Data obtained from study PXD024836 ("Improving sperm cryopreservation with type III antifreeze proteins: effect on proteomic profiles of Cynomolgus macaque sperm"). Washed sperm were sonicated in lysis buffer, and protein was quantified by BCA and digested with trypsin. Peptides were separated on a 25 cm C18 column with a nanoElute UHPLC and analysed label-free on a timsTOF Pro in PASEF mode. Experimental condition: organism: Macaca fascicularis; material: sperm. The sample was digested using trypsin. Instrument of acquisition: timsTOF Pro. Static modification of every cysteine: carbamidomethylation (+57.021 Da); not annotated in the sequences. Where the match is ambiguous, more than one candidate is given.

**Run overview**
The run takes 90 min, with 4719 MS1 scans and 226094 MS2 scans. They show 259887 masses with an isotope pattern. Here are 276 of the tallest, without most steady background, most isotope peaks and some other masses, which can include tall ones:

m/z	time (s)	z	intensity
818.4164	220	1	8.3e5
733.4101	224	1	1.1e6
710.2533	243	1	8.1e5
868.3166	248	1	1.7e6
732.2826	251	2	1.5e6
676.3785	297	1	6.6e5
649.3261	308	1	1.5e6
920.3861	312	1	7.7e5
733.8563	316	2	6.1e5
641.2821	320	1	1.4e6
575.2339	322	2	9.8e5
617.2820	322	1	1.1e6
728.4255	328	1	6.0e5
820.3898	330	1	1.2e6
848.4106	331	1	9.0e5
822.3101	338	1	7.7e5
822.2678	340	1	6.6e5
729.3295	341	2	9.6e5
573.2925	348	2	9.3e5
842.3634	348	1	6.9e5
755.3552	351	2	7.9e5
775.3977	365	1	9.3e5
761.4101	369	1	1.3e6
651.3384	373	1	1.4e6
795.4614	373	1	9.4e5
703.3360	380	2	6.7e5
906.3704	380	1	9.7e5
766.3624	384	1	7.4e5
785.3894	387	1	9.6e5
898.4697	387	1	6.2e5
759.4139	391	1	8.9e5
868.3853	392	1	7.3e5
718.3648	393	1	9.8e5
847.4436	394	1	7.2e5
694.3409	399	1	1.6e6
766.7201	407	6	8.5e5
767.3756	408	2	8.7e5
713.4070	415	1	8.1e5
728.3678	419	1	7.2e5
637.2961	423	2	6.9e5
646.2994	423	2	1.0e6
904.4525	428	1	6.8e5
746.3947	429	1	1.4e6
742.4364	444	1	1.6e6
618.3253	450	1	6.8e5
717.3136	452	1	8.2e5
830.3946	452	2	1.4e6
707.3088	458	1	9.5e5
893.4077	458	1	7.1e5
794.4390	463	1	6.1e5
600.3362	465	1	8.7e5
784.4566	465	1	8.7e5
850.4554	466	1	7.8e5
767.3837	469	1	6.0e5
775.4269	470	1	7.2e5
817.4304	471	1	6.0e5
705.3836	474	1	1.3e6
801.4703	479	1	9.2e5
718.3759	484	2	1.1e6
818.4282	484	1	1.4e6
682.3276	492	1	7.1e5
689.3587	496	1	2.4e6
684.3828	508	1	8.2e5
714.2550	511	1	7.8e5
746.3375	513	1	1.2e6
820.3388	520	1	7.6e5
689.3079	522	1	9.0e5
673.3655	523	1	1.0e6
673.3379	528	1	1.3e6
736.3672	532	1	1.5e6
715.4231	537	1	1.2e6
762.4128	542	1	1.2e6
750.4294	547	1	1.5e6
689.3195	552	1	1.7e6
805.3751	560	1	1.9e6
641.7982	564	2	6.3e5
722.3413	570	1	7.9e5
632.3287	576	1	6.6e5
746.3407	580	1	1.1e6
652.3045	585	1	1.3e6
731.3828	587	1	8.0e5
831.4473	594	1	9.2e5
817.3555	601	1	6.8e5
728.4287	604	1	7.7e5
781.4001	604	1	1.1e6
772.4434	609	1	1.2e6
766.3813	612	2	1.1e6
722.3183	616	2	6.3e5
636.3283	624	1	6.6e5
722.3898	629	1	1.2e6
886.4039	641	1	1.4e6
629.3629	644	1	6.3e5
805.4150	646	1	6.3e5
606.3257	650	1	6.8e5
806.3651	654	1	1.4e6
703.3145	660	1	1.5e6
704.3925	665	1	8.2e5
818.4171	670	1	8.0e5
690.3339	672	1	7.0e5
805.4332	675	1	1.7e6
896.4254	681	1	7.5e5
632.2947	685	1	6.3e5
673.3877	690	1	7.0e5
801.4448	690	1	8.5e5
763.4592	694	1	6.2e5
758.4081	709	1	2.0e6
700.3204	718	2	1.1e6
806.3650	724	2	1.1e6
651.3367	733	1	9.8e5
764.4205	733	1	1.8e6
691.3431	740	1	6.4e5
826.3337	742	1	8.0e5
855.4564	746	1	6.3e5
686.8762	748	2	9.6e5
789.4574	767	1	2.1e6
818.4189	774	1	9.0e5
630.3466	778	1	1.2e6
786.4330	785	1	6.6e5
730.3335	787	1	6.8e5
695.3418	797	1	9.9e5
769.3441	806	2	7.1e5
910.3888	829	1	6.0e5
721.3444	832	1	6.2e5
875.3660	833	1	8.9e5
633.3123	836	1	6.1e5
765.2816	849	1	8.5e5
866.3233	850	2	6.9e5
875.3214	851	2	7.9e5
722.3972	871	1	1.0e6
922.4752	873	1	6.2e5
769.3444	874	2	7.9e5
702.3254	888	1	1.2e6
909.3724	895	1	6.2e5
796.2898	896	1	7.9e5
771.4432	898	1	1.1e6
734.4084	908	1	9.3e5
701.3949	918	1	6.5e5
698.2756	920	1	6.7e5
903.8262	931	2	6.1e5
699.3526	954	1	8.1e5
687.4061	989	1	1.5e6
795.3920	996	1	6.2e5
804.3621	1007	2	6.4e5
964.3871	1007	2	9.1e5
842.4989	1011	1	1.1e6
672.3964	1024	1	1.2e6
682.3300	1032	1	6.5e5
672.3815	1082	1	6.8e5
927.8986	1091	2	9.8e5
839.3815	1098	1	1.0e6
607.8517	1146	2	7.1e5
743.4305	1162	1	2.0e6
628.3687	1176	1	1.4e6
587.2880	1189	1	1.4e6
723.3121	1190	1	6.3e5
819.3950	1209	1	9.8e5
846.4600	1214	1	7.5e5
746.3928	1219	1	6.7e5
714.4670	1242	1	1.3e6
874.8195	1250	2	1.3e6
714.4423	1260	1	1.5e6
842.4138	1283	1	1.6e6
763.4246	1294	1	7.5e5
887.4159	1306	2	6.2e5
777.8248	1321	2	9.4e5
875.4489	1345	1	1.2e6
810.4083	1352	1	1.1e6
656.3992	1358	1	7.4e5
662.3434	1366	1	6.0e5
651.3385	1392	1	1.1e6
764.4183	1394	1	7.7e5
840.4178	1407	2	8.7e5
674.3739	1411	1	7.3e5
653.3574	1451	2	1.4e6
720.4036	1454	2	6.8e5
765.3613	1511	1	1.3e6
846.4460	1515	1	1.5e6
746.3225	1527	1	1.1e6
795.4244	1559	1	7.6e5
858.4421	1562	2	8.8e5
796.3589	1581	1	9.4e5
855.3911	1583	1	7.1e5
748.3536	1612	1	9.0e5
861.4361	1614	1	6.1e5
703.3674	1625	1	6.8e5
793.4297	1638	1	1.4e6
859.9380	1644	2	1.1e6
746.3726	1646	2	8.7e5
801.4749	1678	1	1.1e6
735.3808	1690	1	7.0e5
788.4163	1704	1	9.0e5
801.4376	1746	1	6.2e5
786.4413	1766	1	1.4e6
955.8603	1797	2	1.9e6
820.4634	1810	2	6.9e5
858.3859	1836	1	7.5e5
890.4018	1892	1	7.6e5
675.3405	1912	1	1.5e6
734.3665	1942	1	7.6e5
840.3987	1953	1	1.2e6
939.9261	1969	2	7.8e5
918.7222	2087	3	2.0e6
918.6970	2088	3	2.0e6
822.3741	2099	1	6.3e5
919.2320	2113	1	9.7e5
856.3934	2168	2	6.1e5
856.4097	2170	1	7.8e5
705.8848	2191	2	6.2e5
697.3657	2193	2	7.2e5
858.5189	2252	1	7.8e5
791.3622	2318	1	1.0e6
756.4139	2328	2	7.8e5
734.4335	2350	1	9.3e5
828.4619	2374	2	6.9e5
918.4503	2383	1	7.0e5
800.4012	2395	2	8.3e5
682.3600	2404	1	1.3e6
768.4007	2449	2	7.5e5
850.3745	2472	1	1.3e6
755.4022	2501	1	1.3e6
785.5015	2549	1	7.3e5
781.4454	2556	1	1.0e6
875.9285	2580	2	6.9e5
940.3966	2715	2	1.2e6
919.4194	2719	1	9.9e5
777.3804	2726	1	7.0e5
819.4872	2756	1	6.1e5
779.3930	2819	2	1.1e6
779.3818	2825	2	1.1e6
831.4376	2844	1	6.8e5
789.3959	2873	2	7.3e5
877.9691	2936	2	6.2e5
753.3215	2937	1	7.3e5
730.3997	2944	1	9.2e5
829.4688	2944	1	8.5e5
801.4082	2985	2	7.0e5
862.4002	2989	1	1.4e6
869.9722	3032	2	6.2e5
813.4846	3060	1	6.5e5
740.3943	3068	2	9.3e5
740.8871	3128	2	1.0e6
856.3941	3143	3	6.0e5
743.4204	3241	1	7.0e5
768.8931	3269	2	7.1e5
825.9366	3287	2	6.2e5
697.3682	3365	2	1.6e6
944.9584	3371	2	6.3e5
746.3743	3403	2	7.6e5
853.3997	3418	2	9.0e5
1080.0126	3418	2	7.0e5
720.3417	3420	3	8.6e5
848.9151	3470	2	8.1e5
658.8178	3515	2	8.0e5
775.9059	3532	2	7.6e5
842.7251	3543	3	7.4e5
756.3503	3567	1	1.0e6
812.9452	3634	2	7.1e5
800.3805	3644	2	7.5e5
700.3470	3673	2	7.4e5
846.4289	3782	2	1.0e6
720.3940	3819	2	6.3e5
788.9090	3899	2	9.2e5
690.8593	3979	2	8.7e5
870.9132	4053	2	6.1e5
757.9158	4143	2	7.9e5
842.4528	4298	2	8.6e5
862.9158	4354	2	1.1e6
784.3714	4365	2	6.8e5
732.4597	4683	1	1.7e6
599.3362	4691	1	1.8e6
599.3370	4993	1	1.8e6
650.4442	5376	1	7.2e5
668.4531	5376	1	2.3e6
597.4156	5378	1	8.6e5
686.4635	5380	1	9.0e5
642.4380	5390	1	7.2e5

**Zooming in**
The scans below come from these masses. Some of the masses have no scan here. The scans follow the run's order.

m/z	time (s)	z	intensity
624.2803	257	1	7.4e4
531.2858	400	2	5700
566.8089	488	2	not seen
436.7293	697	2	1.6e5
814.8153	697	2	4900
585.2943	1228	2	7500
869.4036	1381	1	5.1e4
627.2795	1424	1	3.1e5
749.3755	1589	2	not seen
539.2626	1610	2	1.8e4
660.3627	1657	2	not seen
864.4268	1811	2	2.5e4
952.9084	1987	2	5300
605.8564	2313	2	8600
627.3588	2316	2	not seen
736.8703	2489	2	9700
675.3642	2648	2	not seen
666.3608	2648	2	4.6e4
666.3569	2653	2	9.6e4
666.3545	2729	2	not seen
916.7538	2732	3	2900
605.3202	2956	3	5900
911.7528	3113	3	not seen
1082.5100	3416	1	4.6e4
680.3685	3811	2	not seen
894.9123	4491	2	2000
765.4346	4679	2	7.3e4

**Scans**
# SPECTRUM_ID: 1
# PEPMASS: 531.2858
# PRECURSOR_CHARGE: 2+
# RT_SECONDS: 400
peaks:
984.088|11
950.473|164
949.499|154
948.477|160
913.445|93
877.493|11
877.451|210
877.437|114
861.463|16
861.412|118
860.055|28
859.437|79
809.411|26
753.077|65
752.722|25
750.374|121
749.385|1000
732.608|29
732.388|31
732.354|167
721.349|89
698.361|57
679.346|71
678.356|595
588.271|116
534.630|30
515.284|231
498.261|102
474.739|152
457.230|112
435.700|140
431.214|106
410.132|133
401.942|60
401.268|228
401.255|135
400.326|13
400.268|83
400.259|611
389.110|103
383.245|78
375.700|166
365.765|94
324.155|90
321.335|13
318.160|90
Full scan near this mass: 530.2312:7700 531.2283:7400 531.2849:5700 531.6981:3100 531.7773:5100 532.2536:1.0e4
Candidate: IAQAYDKPR
Est. probability: 0.99
Peak assignments: 400.268 -> y3, 515.284 -> y4, 678.356 -> y5, 749.385 -> y6, 877.451 -> y7, 948.477 -> y8, 474.739 -> y8^2, 383.245 -> y3-NH3, 498.261 -> y4-NH3, 732.354 -> y6-NH3, 859.437 -> y7-H2O

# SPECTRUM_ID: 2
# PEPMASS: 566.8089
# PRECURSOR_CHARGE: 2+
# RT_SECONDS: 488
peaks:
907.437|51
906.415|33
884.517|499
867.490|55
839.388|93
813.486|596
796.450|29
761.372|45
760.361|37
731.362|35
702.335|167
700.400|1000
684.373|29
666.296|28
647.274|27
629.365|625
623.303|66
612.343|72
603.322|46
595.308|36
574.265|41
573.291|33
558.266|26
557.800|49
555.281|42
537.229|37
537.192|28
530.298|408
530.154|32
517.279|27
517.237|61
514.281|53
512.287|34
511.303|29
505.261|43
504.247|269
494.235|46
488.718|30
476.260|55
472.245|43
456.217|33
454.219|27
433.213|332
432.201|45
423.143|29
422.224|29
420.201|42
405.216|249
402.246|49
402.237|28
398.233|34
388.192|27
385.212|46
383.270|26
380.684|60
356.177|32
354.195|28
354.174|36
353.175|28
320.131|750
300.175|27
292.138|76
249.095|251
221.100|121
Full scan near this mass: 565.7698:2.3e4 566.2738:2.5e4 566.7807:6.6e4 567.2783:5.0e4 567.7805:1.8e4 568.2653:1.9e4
Candidate: (pyro)-EHALAVQVQR
Est. probability: 0.75
Peak assignments: 402.246 -> y3, 530.298 -> y4, 629.365 -> y5, 700.400 -> y6, 813.486 -> y7, 884.517 -> y8, 249.095 -> b2, 320.131 -> b3, 433.213 -> b4, 504.247 -> b5, 603.322 -> b6, 731.362 -> b7, 385.212 -> y3-NH3, 512.287 -> y4-H2O, 612.343 -> y5-NH3, 796.450 -> y7-NH3, 867.490 -> y8-NH3, 221.100 -> a2, 292.138 -> a3, 557.800 -> p-H2O^2, 398.233 -> int. AVQV

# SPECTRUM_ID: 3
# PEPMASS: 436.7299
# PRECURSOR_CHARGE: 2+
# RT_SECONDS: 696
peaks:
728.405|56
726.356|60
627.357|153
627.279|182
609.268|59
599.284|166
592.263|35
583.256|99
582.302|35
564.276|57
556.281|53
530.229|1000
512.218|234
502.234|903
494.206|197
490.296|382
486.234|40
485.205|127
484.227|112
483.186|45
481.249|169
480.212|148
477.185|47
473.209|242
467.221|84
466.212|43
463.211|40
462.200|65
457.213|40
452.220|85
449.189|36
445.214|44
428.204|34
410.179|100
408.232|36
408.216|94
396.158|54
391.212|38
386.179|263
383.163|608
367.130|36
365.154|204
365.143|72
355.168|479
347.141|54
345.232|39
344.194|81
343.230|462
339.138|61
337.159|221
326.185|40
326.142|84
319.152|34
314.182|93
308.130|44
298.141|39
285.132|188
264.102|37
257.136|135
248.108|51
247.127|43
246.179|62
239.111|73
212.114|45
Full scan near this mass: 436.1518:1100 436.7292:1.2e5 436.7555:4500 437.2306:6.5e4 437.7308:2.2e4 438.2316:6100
Candidate: GSTHFPVK
Est. probability: 0.99
Peak assignments: 246.179 -> y2, 343.230 -> y3, 490.296 -> y4, 627.357 -> y5, 314.182 -> y5^2, 728.405 -> y6, 408.216 -> y7^2, 383.163 -> b4, 530.229 -> b5, 627.279 -> b6, 726.356 -> b7, 365.154 -> b4-H2O, 512.218 -> b5-H2O, 609.268 -> b6-H2O, 355.168 -> a4, 502.234 -> a5, 599.284 -> a6, 239.111 -> int. TH, 257.136 -> int. HF-CO, 285.132 -> int. HF, 308.130 -> int. STH-H2O, 326.142 -> int. STH, 344.194 -> int. FPV, 386.179 -> int. THF, 473.209 -> int. STHF, 481.249 -> int. HFPV

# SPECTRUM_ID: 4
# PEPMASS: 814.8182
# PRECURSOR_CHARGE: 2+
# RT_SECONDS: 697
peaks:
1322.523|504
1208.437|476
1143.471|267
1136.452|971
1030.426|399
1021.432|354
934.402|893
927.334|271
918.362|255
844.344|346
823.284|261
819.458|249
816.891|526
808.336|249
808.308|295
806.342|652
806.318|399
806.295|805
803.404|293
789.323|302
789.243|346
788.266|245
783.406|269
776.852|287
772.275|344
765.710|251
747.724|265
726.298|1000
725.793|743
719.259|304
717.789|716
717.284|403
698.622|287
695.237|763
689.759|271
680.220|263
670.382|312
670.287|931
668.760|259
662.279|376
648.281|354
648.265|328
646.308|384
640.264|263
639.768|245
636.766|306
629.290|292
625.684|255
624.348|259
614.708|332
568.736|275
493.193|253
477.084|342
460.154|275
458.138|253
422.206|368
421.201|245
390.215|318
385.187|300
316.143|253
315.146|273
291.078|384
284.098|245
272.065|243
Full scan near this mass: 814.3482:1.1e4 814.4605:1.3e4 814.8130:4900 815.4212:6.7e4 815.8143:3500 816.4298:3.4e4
Candidate: YEKPQCQSDWQC
Est. probability: 0.99
Peak assignments: 493.193 -> y3, 695.237 -> y5, 823.284 -> y6, 1208.437 -> y9, 668.760 -> y10^2, 421.201 -> b3, 646.308 -> b5, 806.342 -> b6, 934.402 -> b7, 1021.432 -> b8, 1136.452 -> b9, 568.736 -> b9^2, 1322.523 -> b10, 725.793 -> b11^2, 629.290 -> b5-NH3, 789.323 -> b6-NH3, 717.284 -> b11-NH3^2, 806.318 -> p-NH3^2, 726.298 -> b11^2+i

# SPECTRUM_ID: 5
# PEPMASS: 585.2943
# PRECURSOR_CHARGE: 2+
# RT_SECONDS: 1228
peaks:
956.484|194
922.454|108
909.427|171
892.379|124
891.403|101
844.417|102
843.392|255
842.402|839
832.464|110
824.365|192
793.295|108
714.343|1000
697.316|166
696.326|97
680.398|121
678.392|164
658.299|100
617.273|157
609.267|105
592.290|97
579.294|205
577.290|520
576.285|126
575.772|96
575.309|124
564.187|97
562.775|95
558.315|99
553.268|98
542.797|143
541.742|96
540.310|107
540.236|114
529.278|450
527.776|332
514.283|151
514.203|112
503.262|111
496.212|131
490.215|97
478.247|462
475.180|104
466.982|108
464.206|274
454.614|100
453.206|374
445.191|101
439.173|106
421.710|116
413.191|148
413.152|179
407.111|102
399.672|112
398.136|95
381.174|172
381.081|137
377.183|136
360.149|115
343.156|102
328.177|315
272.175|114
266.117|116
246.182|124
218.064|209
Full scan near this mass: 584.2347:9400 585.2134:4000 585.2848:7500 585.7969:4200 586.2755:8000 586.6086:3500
Candidate: DVLQHLSDSR
Est. probability: 0.99
Peak assignments: 377.183 -> y3, 464.206 -> y4, 577.290 -> y5, 714.343 -> y6, 842.402 -> y7, 421.710 -> y7^2, 478.247 -> y8^2, 527.776 -> y9^2, 328.177 -> b3, 360.149 -> y3-NH3, 696.326 -> y6-H2O, 697.316 -> y6-NH3, 413.191 -> y7-NH3^2, 891.403 -> b8-NH3, 576.285 -> p-H2O^2, 453.206 -> int. HLSD

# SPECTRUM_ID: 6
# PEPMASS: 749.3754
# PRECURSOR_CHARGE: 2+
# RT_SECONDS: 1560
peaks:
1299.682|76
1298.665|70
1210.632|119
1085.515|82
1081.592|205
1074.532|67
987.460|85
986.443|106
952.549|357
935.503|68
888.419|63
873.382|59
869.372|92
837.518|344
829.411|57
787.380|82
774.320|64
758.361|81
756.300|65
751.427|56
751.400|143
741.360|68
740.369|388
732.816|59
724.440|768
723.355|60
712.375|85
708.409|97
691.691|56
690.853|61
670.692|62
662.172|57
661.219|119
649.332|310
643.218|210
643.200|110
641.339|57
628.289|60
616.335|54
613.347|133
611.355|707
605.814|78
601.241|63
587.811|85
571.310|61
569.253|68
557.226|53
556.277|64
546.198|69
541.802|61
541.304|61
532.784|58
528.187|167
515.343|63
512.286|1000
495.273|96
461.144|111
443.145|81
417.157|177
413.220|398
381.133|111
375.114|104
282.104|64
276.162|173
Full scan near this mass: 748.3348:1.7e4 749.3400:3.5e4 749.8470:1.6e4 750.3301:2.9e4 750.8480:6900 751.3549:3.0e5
Candidate: EASEEDLLVVHTR
Est. probability: 0.99
Peak assignments: 276.162 -> y2, 413.220 -> y3, 512.286 -> y4, 611.355 -> y5, 724.440 -> y6, 837.518 -> y7, 952.549 -> y8, 1081.592 -> y9, 541.304 -> y9^2, 1210.632 -> y10, 605.814 -> y10^2, 649.332 -> y11^2, 417.157 -> b4, 546.198 -> b5, 661.219 -> b6, 774.320 -> b7, 986.443 -> b9, 1085.515 -> b10, 935.503 -> y8-NH3, 532.784 -> y9-NH3^2, 528.187 -> b5-H2O, 643.218 -> b6-H2O, 756.300 -> b7-H2O, 869.372 -> b8-H2O, 740.369 -> p-H2O^2, 461.144 -> int. SEED, 541.802 -> y9^2+i

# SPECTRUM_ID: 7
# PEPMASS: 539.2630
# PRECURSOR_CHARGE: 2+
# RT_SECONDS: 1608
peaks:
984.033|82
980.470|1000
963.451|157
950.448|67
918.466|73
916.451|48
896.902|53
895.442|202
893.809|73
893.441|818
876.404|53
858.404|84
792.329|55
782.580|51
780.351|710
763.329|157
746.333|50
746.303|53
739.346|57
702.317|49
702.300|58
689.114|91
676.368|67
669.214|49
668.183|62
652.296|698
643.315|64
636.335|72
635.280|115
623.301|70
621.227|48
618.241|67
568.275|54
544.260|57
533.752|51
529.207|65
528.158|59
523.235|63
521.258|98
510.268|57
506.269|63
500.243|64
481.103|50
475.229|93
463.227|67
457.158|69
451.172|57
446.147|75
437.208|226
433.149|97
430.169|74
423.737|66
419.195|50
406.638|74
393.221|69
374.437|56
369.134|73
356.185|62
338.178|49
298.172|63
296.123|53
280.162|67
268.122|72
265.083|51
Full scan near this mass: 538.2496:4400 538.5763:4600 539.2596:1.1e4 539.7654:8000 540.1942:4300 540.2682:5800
Candidate: PSLQNTFDR
Est. probability: 0.99
Peak assignments: 437.208 -> y3, 652.296 -> y5, 780.351 -> y6, 893.441 -> y7, 980.470 -> y8, 298.172 -> b3, 419.195 -> y3-H2O, 635.280 -> y5-NH3, 763.329 -> y6-NH3, 876.404 -> y7-NH3, 963.451 -> y8-NH3, 280.162 -> b3-H2O, 623.301 -> b6-H2O

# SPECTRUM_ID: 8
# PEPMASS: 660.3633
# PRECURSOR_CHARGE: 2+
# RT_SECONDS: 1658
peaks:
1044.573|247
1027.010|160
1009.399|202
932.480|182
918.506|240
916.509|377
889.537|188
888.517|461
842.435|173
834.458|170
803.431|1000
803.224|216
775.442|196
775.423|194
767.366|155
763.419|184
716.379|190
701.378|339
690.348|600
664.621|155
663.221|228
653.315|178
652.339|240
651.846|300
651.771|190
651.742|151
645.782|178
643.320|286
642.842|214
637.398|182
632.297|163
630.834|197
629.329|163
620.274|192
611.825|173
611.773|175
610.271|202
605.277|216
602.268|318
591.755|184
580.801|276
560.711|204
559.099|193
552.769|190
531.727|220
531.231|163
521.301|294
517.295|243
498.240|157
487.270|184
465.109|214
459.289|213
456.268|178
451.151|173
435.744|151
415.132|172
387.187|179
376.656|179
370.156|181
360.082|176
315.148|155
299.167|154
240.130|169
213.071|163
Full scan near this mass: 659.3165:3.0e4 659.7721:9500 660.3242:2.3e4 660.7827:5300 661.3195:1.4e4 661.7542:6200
Candidate: RLSEFGLIQEK
Est. probability: 0.75
Peak assignments: 517.295 -> y4, 834.458 -> y7, 690.348 -> b6, 803.431 -> b7, 916.509 -> b8, 1044.573 -> b9, 387.187 -> y3-NH3, 888.517 -> a8, 651.846 -> p-NH3^2

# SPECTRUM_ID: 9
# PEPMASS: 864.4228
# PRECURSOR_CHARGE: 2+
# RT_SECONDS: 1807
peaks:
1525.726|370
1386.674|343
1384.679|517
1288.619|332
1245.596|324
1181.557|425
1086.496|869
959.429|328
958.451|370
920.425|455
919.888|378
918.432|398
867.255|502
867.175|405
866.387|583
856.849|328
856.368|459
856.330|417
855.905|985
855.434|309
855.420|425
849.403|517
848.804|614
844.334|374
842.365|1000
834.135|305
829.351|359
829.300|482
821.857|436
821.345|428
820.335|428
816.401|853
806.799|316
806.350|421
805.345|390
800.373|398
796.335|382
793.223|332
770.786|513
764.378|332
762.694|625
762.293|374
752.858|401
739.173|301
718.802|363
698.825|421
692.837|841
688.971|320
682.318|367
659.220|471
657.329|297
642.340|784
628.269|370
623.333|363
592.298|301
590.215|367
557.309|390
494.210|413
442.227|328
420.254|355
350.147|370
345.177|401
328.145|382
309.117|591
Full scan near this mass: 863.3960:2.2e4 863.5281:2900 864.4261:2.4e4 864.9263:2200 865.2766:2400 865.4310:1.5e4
Candidate: KTDPSLGATSASFNFGK
Est. probability: 0.90
Peak assignments: 958.451 -> y9, 1086.496 -> y11, 800.373 -> y16^2, 345.177 -> b3, 442.227 -> b4, 642.340 -> b6, 682.318 -> y6-NH3, 328.145 -> b3-NH3, 1245.596 -> b13-H2O, 855.434 -> p-H2O^2, 855.905 -> p-NH3^2

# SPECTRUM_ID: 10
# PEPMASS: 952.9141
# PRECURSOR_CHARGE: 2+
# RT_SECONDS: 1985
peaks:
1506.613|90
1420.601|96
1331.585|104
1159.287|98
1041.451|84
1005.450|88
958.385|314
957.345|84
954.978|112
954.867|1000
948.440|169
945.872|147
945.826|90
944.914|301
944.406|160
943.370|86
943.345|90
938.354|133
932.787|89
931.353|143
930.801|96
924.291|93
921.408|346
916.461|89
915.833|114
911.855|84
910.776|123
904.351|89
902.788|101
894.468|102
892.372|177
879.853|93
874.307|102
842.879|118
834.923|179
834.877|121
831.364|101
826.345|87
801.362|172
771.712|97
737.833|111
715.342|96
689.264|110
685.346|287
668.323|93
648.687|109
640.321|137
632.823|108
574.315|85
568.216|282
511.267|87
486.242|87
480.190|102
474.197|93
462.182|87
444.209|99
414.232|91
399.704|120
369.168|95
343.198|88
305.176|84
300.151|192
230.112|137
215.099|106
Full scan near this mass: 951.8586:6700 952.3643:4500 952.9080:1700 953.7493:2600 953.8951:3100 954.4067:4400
Candidate: LADVSAQDFSM(ox)RPSYSD
Est. probability: 0.65
Peak assignments: 568.216 -> y5, 958.385 -> y8, 1506.613 -> y13, 300.151 -> b3, 486.242 -> b5, 685.346 -> b7, 842.879 -> b15^2, 1041.451 -> y9-CH4SO, 668.323 -> b7-NH3, 944.406 -> p-NH3^2, 944.914 -> p-NH3^2+i

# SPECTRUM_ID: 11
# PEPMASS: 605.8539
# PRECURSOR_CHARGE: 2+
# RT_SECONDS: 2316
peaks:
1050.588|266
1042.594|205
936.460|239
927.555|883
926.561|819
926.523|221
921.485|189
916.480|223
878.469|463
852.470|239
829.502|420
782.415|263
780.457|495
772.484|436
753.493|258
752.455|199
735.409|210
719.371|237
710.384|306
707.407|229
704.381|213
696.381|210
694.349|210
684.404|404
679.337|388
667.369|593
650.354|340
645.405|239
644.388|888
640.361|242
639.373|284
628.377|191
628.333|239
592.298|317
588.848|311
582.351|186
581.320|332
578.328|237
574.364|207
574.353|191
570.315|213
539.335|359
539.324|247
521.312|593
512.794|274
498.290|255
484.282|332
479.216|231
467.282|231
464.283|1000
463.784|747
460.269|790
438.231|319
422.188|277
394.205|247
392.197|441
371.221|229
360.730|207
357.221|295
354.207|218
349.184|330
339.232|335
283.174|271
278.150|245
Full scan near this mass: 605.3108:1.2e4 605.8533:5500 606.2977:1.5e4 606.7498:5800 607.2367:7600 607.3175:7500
Candidate: GLNPGKAIAEIK
Est. probability: 0.90
Peak assignments: 460.269 -> y4, 644.388 -> y6, 772.484 -> y7, 829.502 -> y8, 926.561 -> y9, 463.784 -> y9^2, 371.221 -> y3-H2O

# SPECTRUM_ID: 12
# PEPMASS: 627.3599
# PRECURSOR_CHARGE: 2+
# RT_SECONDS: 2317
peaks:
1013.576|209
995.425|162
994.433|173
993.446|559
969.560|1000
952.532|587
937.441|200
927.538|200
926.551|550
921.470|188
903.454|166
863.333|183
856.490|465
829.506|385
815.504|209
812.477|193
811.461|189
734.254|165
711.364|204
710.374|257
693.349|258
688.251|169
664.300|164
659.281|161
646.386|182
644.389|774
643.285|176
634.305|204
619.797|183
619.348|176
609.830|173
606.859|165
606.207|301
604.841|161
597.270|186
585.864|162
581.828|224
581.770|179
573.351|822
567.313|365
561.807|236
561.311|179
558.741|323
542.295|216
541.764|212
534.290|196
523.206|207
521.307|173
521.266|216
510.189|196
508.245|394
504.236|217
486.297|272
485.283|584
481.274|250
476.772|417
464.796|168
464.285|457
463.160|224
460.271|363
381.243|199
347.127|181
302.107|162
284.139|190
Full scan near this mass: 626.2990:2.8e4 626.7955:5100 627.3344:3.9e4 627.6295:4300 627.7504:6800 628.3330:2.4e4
Candidate: GLNPGK(carb)AIAEIK
Est. probability: 0.40
Peak assignments: 460.271 -> y4, 573.351 -> y5, 644.389 -> y6, 969.560 -> y9, 485.283 -> y9^2, 952.532 -> y9-NH3, 476.772 -> y9-NH3^2

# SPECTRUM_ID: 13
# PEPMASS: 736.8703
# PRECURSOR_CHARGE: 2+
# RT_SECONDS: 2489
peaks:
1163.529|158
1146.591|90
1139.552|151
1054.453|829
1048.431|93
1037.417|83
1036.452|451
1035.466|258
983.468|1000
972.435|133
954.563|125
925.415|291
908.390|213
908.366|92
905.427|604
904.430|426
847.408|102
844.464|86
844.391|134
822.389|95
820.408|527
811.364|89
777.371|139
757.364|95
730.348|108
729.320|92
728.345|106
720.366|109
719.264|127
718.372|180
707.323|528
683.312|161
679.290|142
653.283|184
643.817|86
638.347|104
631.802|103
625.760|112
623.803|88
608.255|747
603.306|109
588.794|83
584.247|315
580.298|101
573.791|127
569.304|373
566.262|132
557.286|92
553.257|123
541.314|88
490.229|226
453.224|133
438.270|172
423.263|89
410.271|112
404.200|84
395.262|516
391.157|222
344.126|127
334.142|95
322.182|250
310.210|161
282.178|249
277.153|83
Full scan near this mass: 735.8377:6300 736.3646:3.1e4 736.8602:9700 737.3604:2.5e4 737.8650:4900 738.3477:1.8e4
Candidate: PLVQMGETDANVAK
Est. probability: 0.85
Peak assignments: 718.372 -> y7, 847.408 -> y8, 904.430 -> y9, 1035.466 -> y10, 1163.529 -> y11, 631.802 -> y12^2, 310.210 -> b3, 438.270 -> b4, 569.304 -> b5, 410.271 -> a4, 541.314 -> a5

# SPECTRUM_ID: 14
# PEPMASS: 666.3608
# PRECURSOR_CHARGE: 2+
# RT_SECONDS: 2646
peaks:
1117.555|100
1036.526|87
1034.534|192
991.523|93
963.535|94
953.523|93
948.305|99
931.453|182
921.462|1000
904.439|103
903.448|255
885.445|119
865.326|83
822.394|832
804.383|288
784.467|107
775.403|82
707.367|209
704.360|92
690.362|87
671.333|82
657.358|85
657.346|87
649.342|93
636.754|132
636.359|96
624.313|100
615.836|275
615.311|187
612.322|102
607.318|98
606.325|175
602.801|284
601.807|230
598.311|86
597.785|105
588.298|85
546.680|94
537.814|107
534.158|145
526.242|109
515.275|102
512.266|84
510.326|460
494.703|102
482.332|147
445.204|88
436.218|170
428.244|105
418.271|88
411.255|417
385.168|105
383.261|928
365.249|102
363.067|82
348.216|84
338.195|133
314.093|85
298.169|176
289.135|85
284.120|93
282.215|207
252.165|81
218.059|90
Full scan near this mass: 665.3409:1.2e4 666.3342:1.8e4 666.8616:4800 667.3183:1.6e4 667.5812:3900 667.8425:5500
Candidate: TLT(-h2o)IVDTGIGMTK
Est. probability: 0.50
Not ruled out: T(-h2o)LTIVDTGIGMTK, 0.20; T(-h2o)LTLVDTGIGMTK, 0.20
Peak assignments (first sequence): 436.218 -> y4, 606.325 -> y6, 707.367 -> y7, 822.394 -> y8, 921.462 -> y9, 1034.534 -> y10, 615.836 -> y12^2, 298.169 -> b3, 411.255 -> b4, 510.326 -> b5, 953.523 -> b10, 804.383 -> y8-H2O, 903.448 -> y9-H2O, 904.439 -> y9-NH3, 607.318 -> y12-NH3^2, 383.261 -> a4, 482.332 -> a5, 657.358 -> p-H2O^2

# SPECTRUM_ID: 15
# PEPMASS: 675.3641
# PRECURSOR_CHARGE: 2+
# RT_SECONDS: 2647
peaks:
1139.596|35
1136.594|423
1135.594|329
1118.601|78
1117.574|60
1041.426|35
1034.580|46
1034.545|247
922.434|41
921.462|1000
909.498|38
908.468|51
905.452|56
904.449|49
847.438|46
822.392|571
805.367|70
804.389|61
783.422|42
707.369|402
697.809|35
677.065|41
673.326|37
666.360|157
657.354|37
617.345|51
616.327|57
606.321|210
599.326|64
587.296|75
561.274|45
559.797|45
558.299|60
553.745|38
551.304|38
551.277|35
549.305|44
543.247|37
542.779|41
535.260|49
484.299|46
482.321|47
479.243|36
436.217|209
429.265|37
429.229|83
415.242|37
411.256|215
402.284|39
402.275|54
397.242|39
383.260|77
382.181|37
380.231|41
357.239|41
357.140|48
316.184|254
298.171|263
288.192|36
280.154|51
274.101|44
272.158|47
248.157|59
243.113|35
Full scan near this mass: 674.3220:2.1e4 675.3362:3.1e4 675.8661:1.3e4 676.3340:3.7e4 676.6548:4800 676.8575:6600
Candidate: TLTIVDTGIGMTK
Est. probability: 0.50
Not ruled out: TLTLVDTGIGMTK, 0.50
Peak assignments (first sequence): 248.157 -> y2, 436.217 -> y4, 549.305 -> y5, 606.321 -> y6, 707.369 -> y7, 822.392 -> y8, 921.462 -> y9, 1034.545 -> y10, 1135.594 -> y11, 316.184 -> b3, 429.265 -> b4, 804.389 -> y8-H2O, 805.367 -> y8-NH3, 1117.574 -> y11-H2O, 616.327 -> y12-NH3^2, 298.171 -> b3-H2O, 411.256 -> b4-H2O, 783.422 -> b8-H2O, 288.192 -> a3, 666.360 -> p-H2O^2, 272.158 -> int. TGI, 274.101 -> int. DTG, 429.229 -> int. TIVD, 1136.594 -> y11+i

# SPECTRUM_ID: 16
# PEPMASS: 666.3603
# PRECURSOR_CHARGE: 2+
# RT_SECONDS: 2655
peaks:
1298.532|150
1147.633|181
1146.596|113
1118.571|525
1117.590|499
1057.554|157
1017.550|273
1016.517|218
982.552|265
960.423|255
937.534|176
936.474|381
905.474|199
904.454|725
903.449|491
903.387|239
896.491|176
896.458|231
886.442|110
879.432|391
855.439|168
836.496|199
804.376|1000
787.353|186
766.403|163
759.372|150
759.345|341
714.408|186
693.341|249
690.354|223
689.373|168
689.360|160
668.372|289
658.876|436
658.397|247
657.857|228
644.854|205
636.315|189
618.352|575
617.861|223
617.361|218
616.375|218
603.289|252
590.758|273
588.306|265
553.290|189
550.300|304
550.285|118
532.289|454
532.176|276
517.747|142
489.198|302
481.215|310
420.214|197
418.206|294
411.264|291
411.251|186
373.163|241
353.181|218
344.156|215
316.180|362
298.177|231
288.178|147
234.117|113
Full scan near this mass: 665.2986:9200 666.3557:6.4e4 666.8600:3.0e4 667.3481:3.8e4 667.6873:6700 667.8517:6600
Candidate: TLTIVDTGIGMT(-h2o)K
Est. probability: 0.45
Not ruled out: TLTLVDTGIGMT(-h2o)K, 0.45
Peak assignments (first sequence): 418.206 -> y4, 588.306 -> y6, 689.360 -> y7, 804.376 -> y8, 903.449 -> y9, 1016.517 -> y10, 1117.590 -> y11, 316.180 -> b3, 344.156 -> y3-NH3, 787.353 -> y8-NH3, 886.442 -> y9-NH3, 550.300 -> y11-H2O^2, 298.177 -> b3-H2O, 411.264 -> b4-H2O, 896.491 -> b9-H2O, 657.857 -> p-NH3^2

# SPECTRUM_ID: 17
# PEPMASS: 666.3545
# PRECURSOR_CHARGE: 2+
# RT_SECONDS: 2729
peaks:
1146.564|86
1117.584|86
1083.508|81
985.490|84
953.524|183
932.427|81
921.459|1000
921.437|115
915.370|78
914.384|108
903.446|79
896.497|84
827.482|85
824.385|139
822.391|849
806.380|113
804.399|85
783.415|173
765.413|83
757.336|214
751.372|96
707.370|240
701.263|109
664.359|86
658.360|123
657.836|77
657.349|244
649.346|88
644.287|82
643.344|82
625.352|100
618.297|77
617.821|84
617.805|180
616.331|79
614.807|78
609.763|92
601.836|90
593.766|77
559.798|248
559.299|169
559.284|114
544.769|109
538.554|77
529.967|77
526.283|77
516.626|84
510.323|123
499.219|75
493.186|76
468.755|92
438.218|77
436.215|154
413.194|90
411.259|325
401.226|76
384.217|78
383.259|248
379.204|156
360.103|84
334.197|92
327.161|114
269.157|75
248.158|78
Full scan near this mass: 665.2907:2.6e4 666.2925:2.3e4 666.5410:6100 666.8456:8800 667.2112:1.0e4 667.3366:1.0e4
Candidate: TLT(-h2o)IVDTGIGMTK
Est. probability: 0.40
Not ruled out: TLT(-h2o)LVDTGIGMTK, 0.40
Peak assignments (first sequence): 248.158 -> y2, 379.204 -> y3, 436.215 -> y4, 707.370 -> y7, 822.391 -> y8, 921.459 -> y9, 1117.584 -> y11, 559.299 -> y11^2, 411.259 -> b4, 510.323 -> b5, 625.352 -> b6, 783.415 -> b8, 896.497 -> b9, 953.524 -> b10, 804.399 -> y8-H2O, 903.446 -> y9-H2O, 765.413 -> b8-H2O, 383.259 -> a4, 657.349 -> p-H2O^2, 657.836 -> p-NH3^2

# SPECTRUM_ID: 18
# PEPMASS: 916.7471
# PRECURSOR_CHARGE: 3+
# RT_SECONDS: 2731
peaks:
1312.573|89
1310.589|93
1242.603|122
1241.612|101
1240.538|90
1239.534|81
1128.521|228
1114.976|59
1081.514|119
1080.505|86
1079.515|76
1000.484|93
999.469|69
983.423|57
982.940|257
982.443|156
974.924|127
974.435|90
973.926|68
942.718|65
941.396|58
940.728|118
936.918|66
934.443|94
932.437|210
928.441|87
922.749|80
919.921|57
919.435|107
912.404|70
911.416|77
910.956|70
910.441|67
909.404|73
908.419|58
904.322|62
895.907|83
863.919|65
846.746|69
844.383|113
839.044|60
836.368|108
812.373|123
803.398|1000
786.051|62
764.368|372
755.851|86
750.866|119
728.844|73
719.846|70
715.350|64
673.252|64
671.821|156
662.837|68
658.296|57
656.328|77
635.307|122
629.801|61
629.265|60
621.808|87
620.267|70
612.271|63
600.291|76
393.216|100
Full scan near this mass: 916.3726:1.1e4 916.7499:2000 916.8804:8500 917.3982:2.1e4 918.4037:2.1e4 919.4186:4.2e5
Candidate: AYHEQLSVAEIT(-h2o)NACFEPANQM(ox)VK
Est. probability: 0.85
Peak assignments: 393.216 -> y3, 635.307 -> y5, 803.398 -> y7, 932.437 -> y8, 1079.515 -> y9, 1239.534 -> y10, 620.267 -> y10^2, 1310.589 -> y11, 629.265 -> b5, 928.441 -> b8, 999.469 -> b9, 1128.521 -> b10, 1241.612 -> b11, 662.837 -> b12^2, 719.846 -> b13^2, 812.373 -> b7-NH3, 910.441 -> b8-H2O, 911.416 -> b8-NH3, 982.443 -> b9-NH3, 1240.538 -> y10+i

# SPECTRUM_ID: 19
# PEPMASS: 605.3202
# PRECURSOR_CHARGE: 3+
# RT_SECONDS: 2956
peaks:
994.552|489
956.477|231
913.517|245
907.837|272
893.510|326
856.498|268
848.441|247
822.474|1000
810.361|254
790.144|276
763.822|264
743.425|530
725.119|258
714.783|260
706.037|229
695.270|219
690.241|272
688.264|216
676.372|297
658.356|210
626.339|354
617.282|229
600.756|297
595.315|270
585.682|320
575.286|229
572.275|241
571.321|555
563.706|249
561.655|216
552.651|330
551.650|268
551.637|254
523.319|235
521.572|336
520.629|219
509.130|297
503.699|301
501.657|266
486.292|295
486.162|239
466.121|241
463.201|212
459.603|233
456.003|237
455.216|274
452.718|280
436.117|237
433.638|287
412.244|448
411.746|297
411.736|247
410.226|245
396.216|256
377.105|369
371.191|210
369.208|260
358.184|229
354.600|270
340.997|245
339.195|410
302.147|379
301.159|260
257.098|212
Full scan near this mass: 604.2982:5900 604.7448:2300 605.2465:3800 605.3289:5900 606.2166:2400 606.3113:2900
Candidate: TAGAIMQFTAPIQLSHK
Est. probability: 0.90
Peak assignments: 822.474 -> y7, 411.746 -> y7^2, 893.510 -> y8, 994.552 -> y9, 571.321 -> y10^2, 595.315 -> y5-NH3, 626.339 -> y11-H2O^2, 848.441 -> y16-NH3^2, 396.216 -> b5-H2O

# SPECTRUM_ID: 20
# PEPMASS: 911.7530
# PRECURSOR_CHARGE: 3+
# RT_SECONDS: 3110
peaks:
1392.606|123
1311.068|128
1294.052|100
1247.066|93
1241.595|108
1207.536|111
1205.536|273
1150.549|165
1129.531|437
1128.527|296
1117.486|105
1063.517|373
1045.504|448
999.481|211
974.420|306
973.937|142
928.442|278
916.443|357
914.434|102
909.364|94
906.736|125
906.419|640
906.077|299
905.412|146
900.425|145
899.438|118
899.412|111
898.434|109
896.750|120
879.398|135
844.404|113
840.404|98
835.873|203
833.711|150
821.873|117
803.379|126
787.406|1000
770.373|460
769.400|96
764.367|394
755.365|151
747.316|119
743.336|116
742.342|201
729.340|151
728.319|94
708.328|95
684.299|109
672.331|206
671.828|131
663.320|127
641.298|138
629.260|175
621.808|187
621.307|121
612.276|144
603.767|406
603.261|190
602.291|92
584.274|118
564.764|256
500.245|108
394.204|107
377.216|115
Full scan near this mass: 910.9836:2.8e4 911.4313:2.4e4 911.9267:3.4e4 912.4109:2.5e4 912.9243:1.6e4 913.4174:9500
Compared with scan 18, the neutral mass is about 14.98 Da lighter. Recurring here: that scan's b5, b8, b9, b10 and b11.
Candidate: AYHEQLSVAEITN(-nh3)ACFEPANQMVK
Est. probability: 0.70
Peak assignments: 377.216 -> y3, 787.406 -> y7, 394.204 -> y7^2, 916.443 -> y8, 1063.517 -> y9, 612.276 -> y10^2, 803.379 -> y14^2, 629.260 -> b5, 742.342 -> b6, 928.442 -> b8, 999.481 -> b9, 500.245 -> b9^2, 1128.527 -> b10, 564.764 -> b10^2, 1241.595 -> b11, 621.307 -> b11^2, 671.828 -> b12^2, 835.873 -> b15^2, 973.937 -> b17^2, 1294.052 -> b23^2, 602.291 -> y5-NH3, 770.373 -> y7-NH3, 898.434 -> y8-H2O, 899.438 -> y8-NH3, 1045.504 -> y9-H2O, 1205.536 -> y10-H2O, 603.261 -> y10-H2O^2, 603.767 -> y10-NH3^2, 663.320 -> b12-NH3^2, 906.077 -> p-NH3^3, 641.298 -> int. PANQMV, 672.331 -> b12^2+i, 906.419 -> p-NH3^3+i

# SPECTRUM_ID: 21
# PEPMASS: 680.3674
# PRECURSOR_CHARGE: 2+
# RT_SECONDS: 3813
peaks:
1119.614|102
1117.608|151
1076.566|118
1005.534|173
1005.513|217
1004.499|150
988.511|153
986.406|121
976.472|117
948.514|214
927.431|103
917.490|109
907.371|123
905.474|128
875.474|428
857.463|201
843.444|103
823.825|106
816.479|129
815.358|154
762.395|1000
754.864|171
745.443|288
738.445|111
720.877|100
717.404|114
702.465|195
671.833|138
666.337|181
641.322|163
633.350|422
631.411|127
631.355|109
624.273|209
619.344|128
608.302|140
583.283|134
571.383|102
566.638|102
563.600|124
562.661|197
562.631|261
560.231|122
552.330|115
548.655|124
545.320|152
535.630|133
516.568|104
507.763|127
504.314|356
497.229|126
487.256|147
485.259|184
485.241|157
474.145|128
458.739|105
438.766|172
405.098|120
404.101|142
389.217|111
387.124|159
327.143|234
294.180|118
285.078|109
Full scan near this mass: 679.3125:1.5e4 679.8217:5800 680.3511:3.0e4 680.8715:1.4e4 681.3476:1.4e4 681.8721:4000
Candidate: ELLEIEEPLFK
Est. probability: 0.99
Peak assignments: 294.180 -> y2, 504.314 -> y4, 633.350 -> y5, 762.395 -> y6, 875.474 -> y7, 1117.608 -> y9, 485.259 -> b4, 857.463 -> y7-H2O

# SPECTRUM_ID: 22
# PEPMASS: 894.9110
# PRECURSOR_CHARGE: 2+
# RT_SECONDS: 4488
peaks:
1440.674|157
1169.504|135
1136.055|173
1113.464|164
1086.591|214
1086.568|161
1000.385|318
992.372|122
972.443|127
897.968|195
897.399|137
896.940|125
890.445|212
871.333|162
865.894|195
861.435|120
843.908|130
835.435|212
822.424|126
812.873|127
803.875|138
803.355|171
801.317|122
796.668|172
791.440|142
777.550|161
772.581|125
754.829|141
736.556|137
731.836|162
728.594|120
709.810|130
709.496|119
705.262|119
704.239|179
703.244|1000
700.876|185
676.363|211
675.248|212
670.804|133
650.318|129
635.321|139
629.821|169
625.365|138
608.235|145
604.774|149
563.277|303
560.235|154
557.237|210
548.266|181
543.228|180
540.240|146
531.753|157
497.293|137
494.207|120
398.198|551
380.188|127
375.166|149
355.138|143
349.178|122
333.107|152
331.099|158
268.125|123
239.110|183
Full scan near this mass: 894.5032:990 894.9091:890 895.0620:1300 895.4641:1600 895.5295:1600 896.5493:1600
Candidate: STCPPCPAELLGGPSVF
Est. probability: 0.80
Peak assignments: 563.277 -> y6, 676.363 -> y7, 1086.591 -> y11, 543.228 -> b5, 703.244 -> b6, 871.333 -> b8, 1000.385 -> b9, 1113.464 -> b10

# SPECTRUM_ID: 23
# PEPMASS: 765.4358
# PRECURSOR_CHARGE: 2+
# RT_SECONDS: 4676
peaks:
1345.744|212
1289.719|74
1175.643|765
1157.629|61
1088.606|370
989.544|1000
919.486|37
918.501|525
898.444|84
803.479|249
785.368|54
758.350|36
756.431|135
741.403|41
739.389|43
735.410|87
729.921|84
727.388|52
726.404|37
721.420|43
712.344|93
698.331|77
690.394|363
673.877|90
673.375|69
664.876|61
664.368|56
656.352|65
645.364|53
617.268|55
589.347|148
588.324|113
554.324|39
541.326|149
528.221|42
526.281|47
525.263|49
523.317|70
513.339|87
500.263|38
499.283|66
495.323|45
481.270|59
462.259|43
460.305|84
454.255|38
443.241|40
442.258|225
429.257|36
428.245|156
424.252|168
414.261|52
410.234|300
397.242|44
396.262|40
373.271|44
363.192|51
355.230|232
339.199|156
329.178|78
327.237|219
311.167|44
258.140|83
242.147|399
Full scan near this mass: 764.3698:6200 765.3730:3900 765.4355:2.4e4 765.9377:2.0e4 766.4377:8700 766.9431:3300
Candidate: AIGLSVADLTESILK
Est. probability: 0.99
Peak assignments: 373.271 -> y3, 460.305 -> y4, 589.347 -> y5, 690.394 -> y6, 803.479 -> y7, 918.501 -> y8, 989.544 -> y9, 1088.606 -> y10, 1175.643 -> y11, 588.324 -> y11^2, 1345.744 -> y13, 673.375 -> y13^2, 729.921 -> y14^2, 242.147 -> b3, 355.230 -> b4, 442.258 -> b5, 541.326 -> b6, 727.388 -> b8, 1157.629 -> y11-H2O, 664.368 -> y13-H2O^2, 424.252 -> b5-H2O, 523.317 -> b6-H2O, 327.237 -> a4, 756.431 -> p-H2O^2, 258.140 -> int. GLS, 443.241 -> int. ESIL, 673.877 -> y13^2+i

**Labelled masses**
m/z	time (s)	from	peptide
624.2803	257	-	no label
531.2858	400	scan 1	IAQAYDKPR
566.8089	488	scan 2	(pyro)-EHALAVQVQR (uncertain)
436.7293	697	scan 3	GSTHFPVK
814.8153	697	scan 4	YEKPQCQSDWQC
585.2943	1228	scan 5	DVLQHLSDSR
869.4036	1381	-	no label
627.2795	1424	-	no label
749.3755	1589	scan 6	EASEEDLLVVHTR
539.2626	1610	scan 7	PSLQNTFDR
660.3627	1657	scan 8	RLSEFGLIQEK (uncertain)
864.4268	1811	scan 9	KTDPSLGATSASFNFGK
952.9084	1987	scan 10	LADVSAQDFSM(ox)RPSYSD (uncertain)
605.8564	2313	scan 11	GLNPGKAIAEIK
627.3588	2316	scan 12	GLNPGK(carb)AIAEIK (only a guess)
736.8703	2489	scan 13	PLVQMGETDANVAK
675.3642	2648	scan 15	TLTIVDTGIGMTK (I or L uncertain)
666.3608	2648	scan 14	TLT(-h2o)IVDTGIGMTK (site uncertain)
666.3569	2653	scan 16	TLTIVDTGIGMT(-h2o)K (I or L uncertain)
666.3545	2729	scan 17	TLT(-h2o)IVDTGIGMTK (I or L uncertain)
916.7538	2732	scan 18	AYHEQLSVAEIT(-h2o)NACFEPANQM(ox)VK
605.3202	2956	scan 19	TAGAIMQFTAPIQLSHK
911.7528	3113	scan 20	AYHEQLSVAEITN(-nh3)ACFEPANQMVK (uncertain)
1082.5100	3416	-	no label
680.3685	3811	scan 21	ELLEIEEPLFK
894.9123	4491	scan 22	STCPPCPAELLGGPSVF (uncertain)
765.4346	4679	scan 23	AIGLSVADLTESILK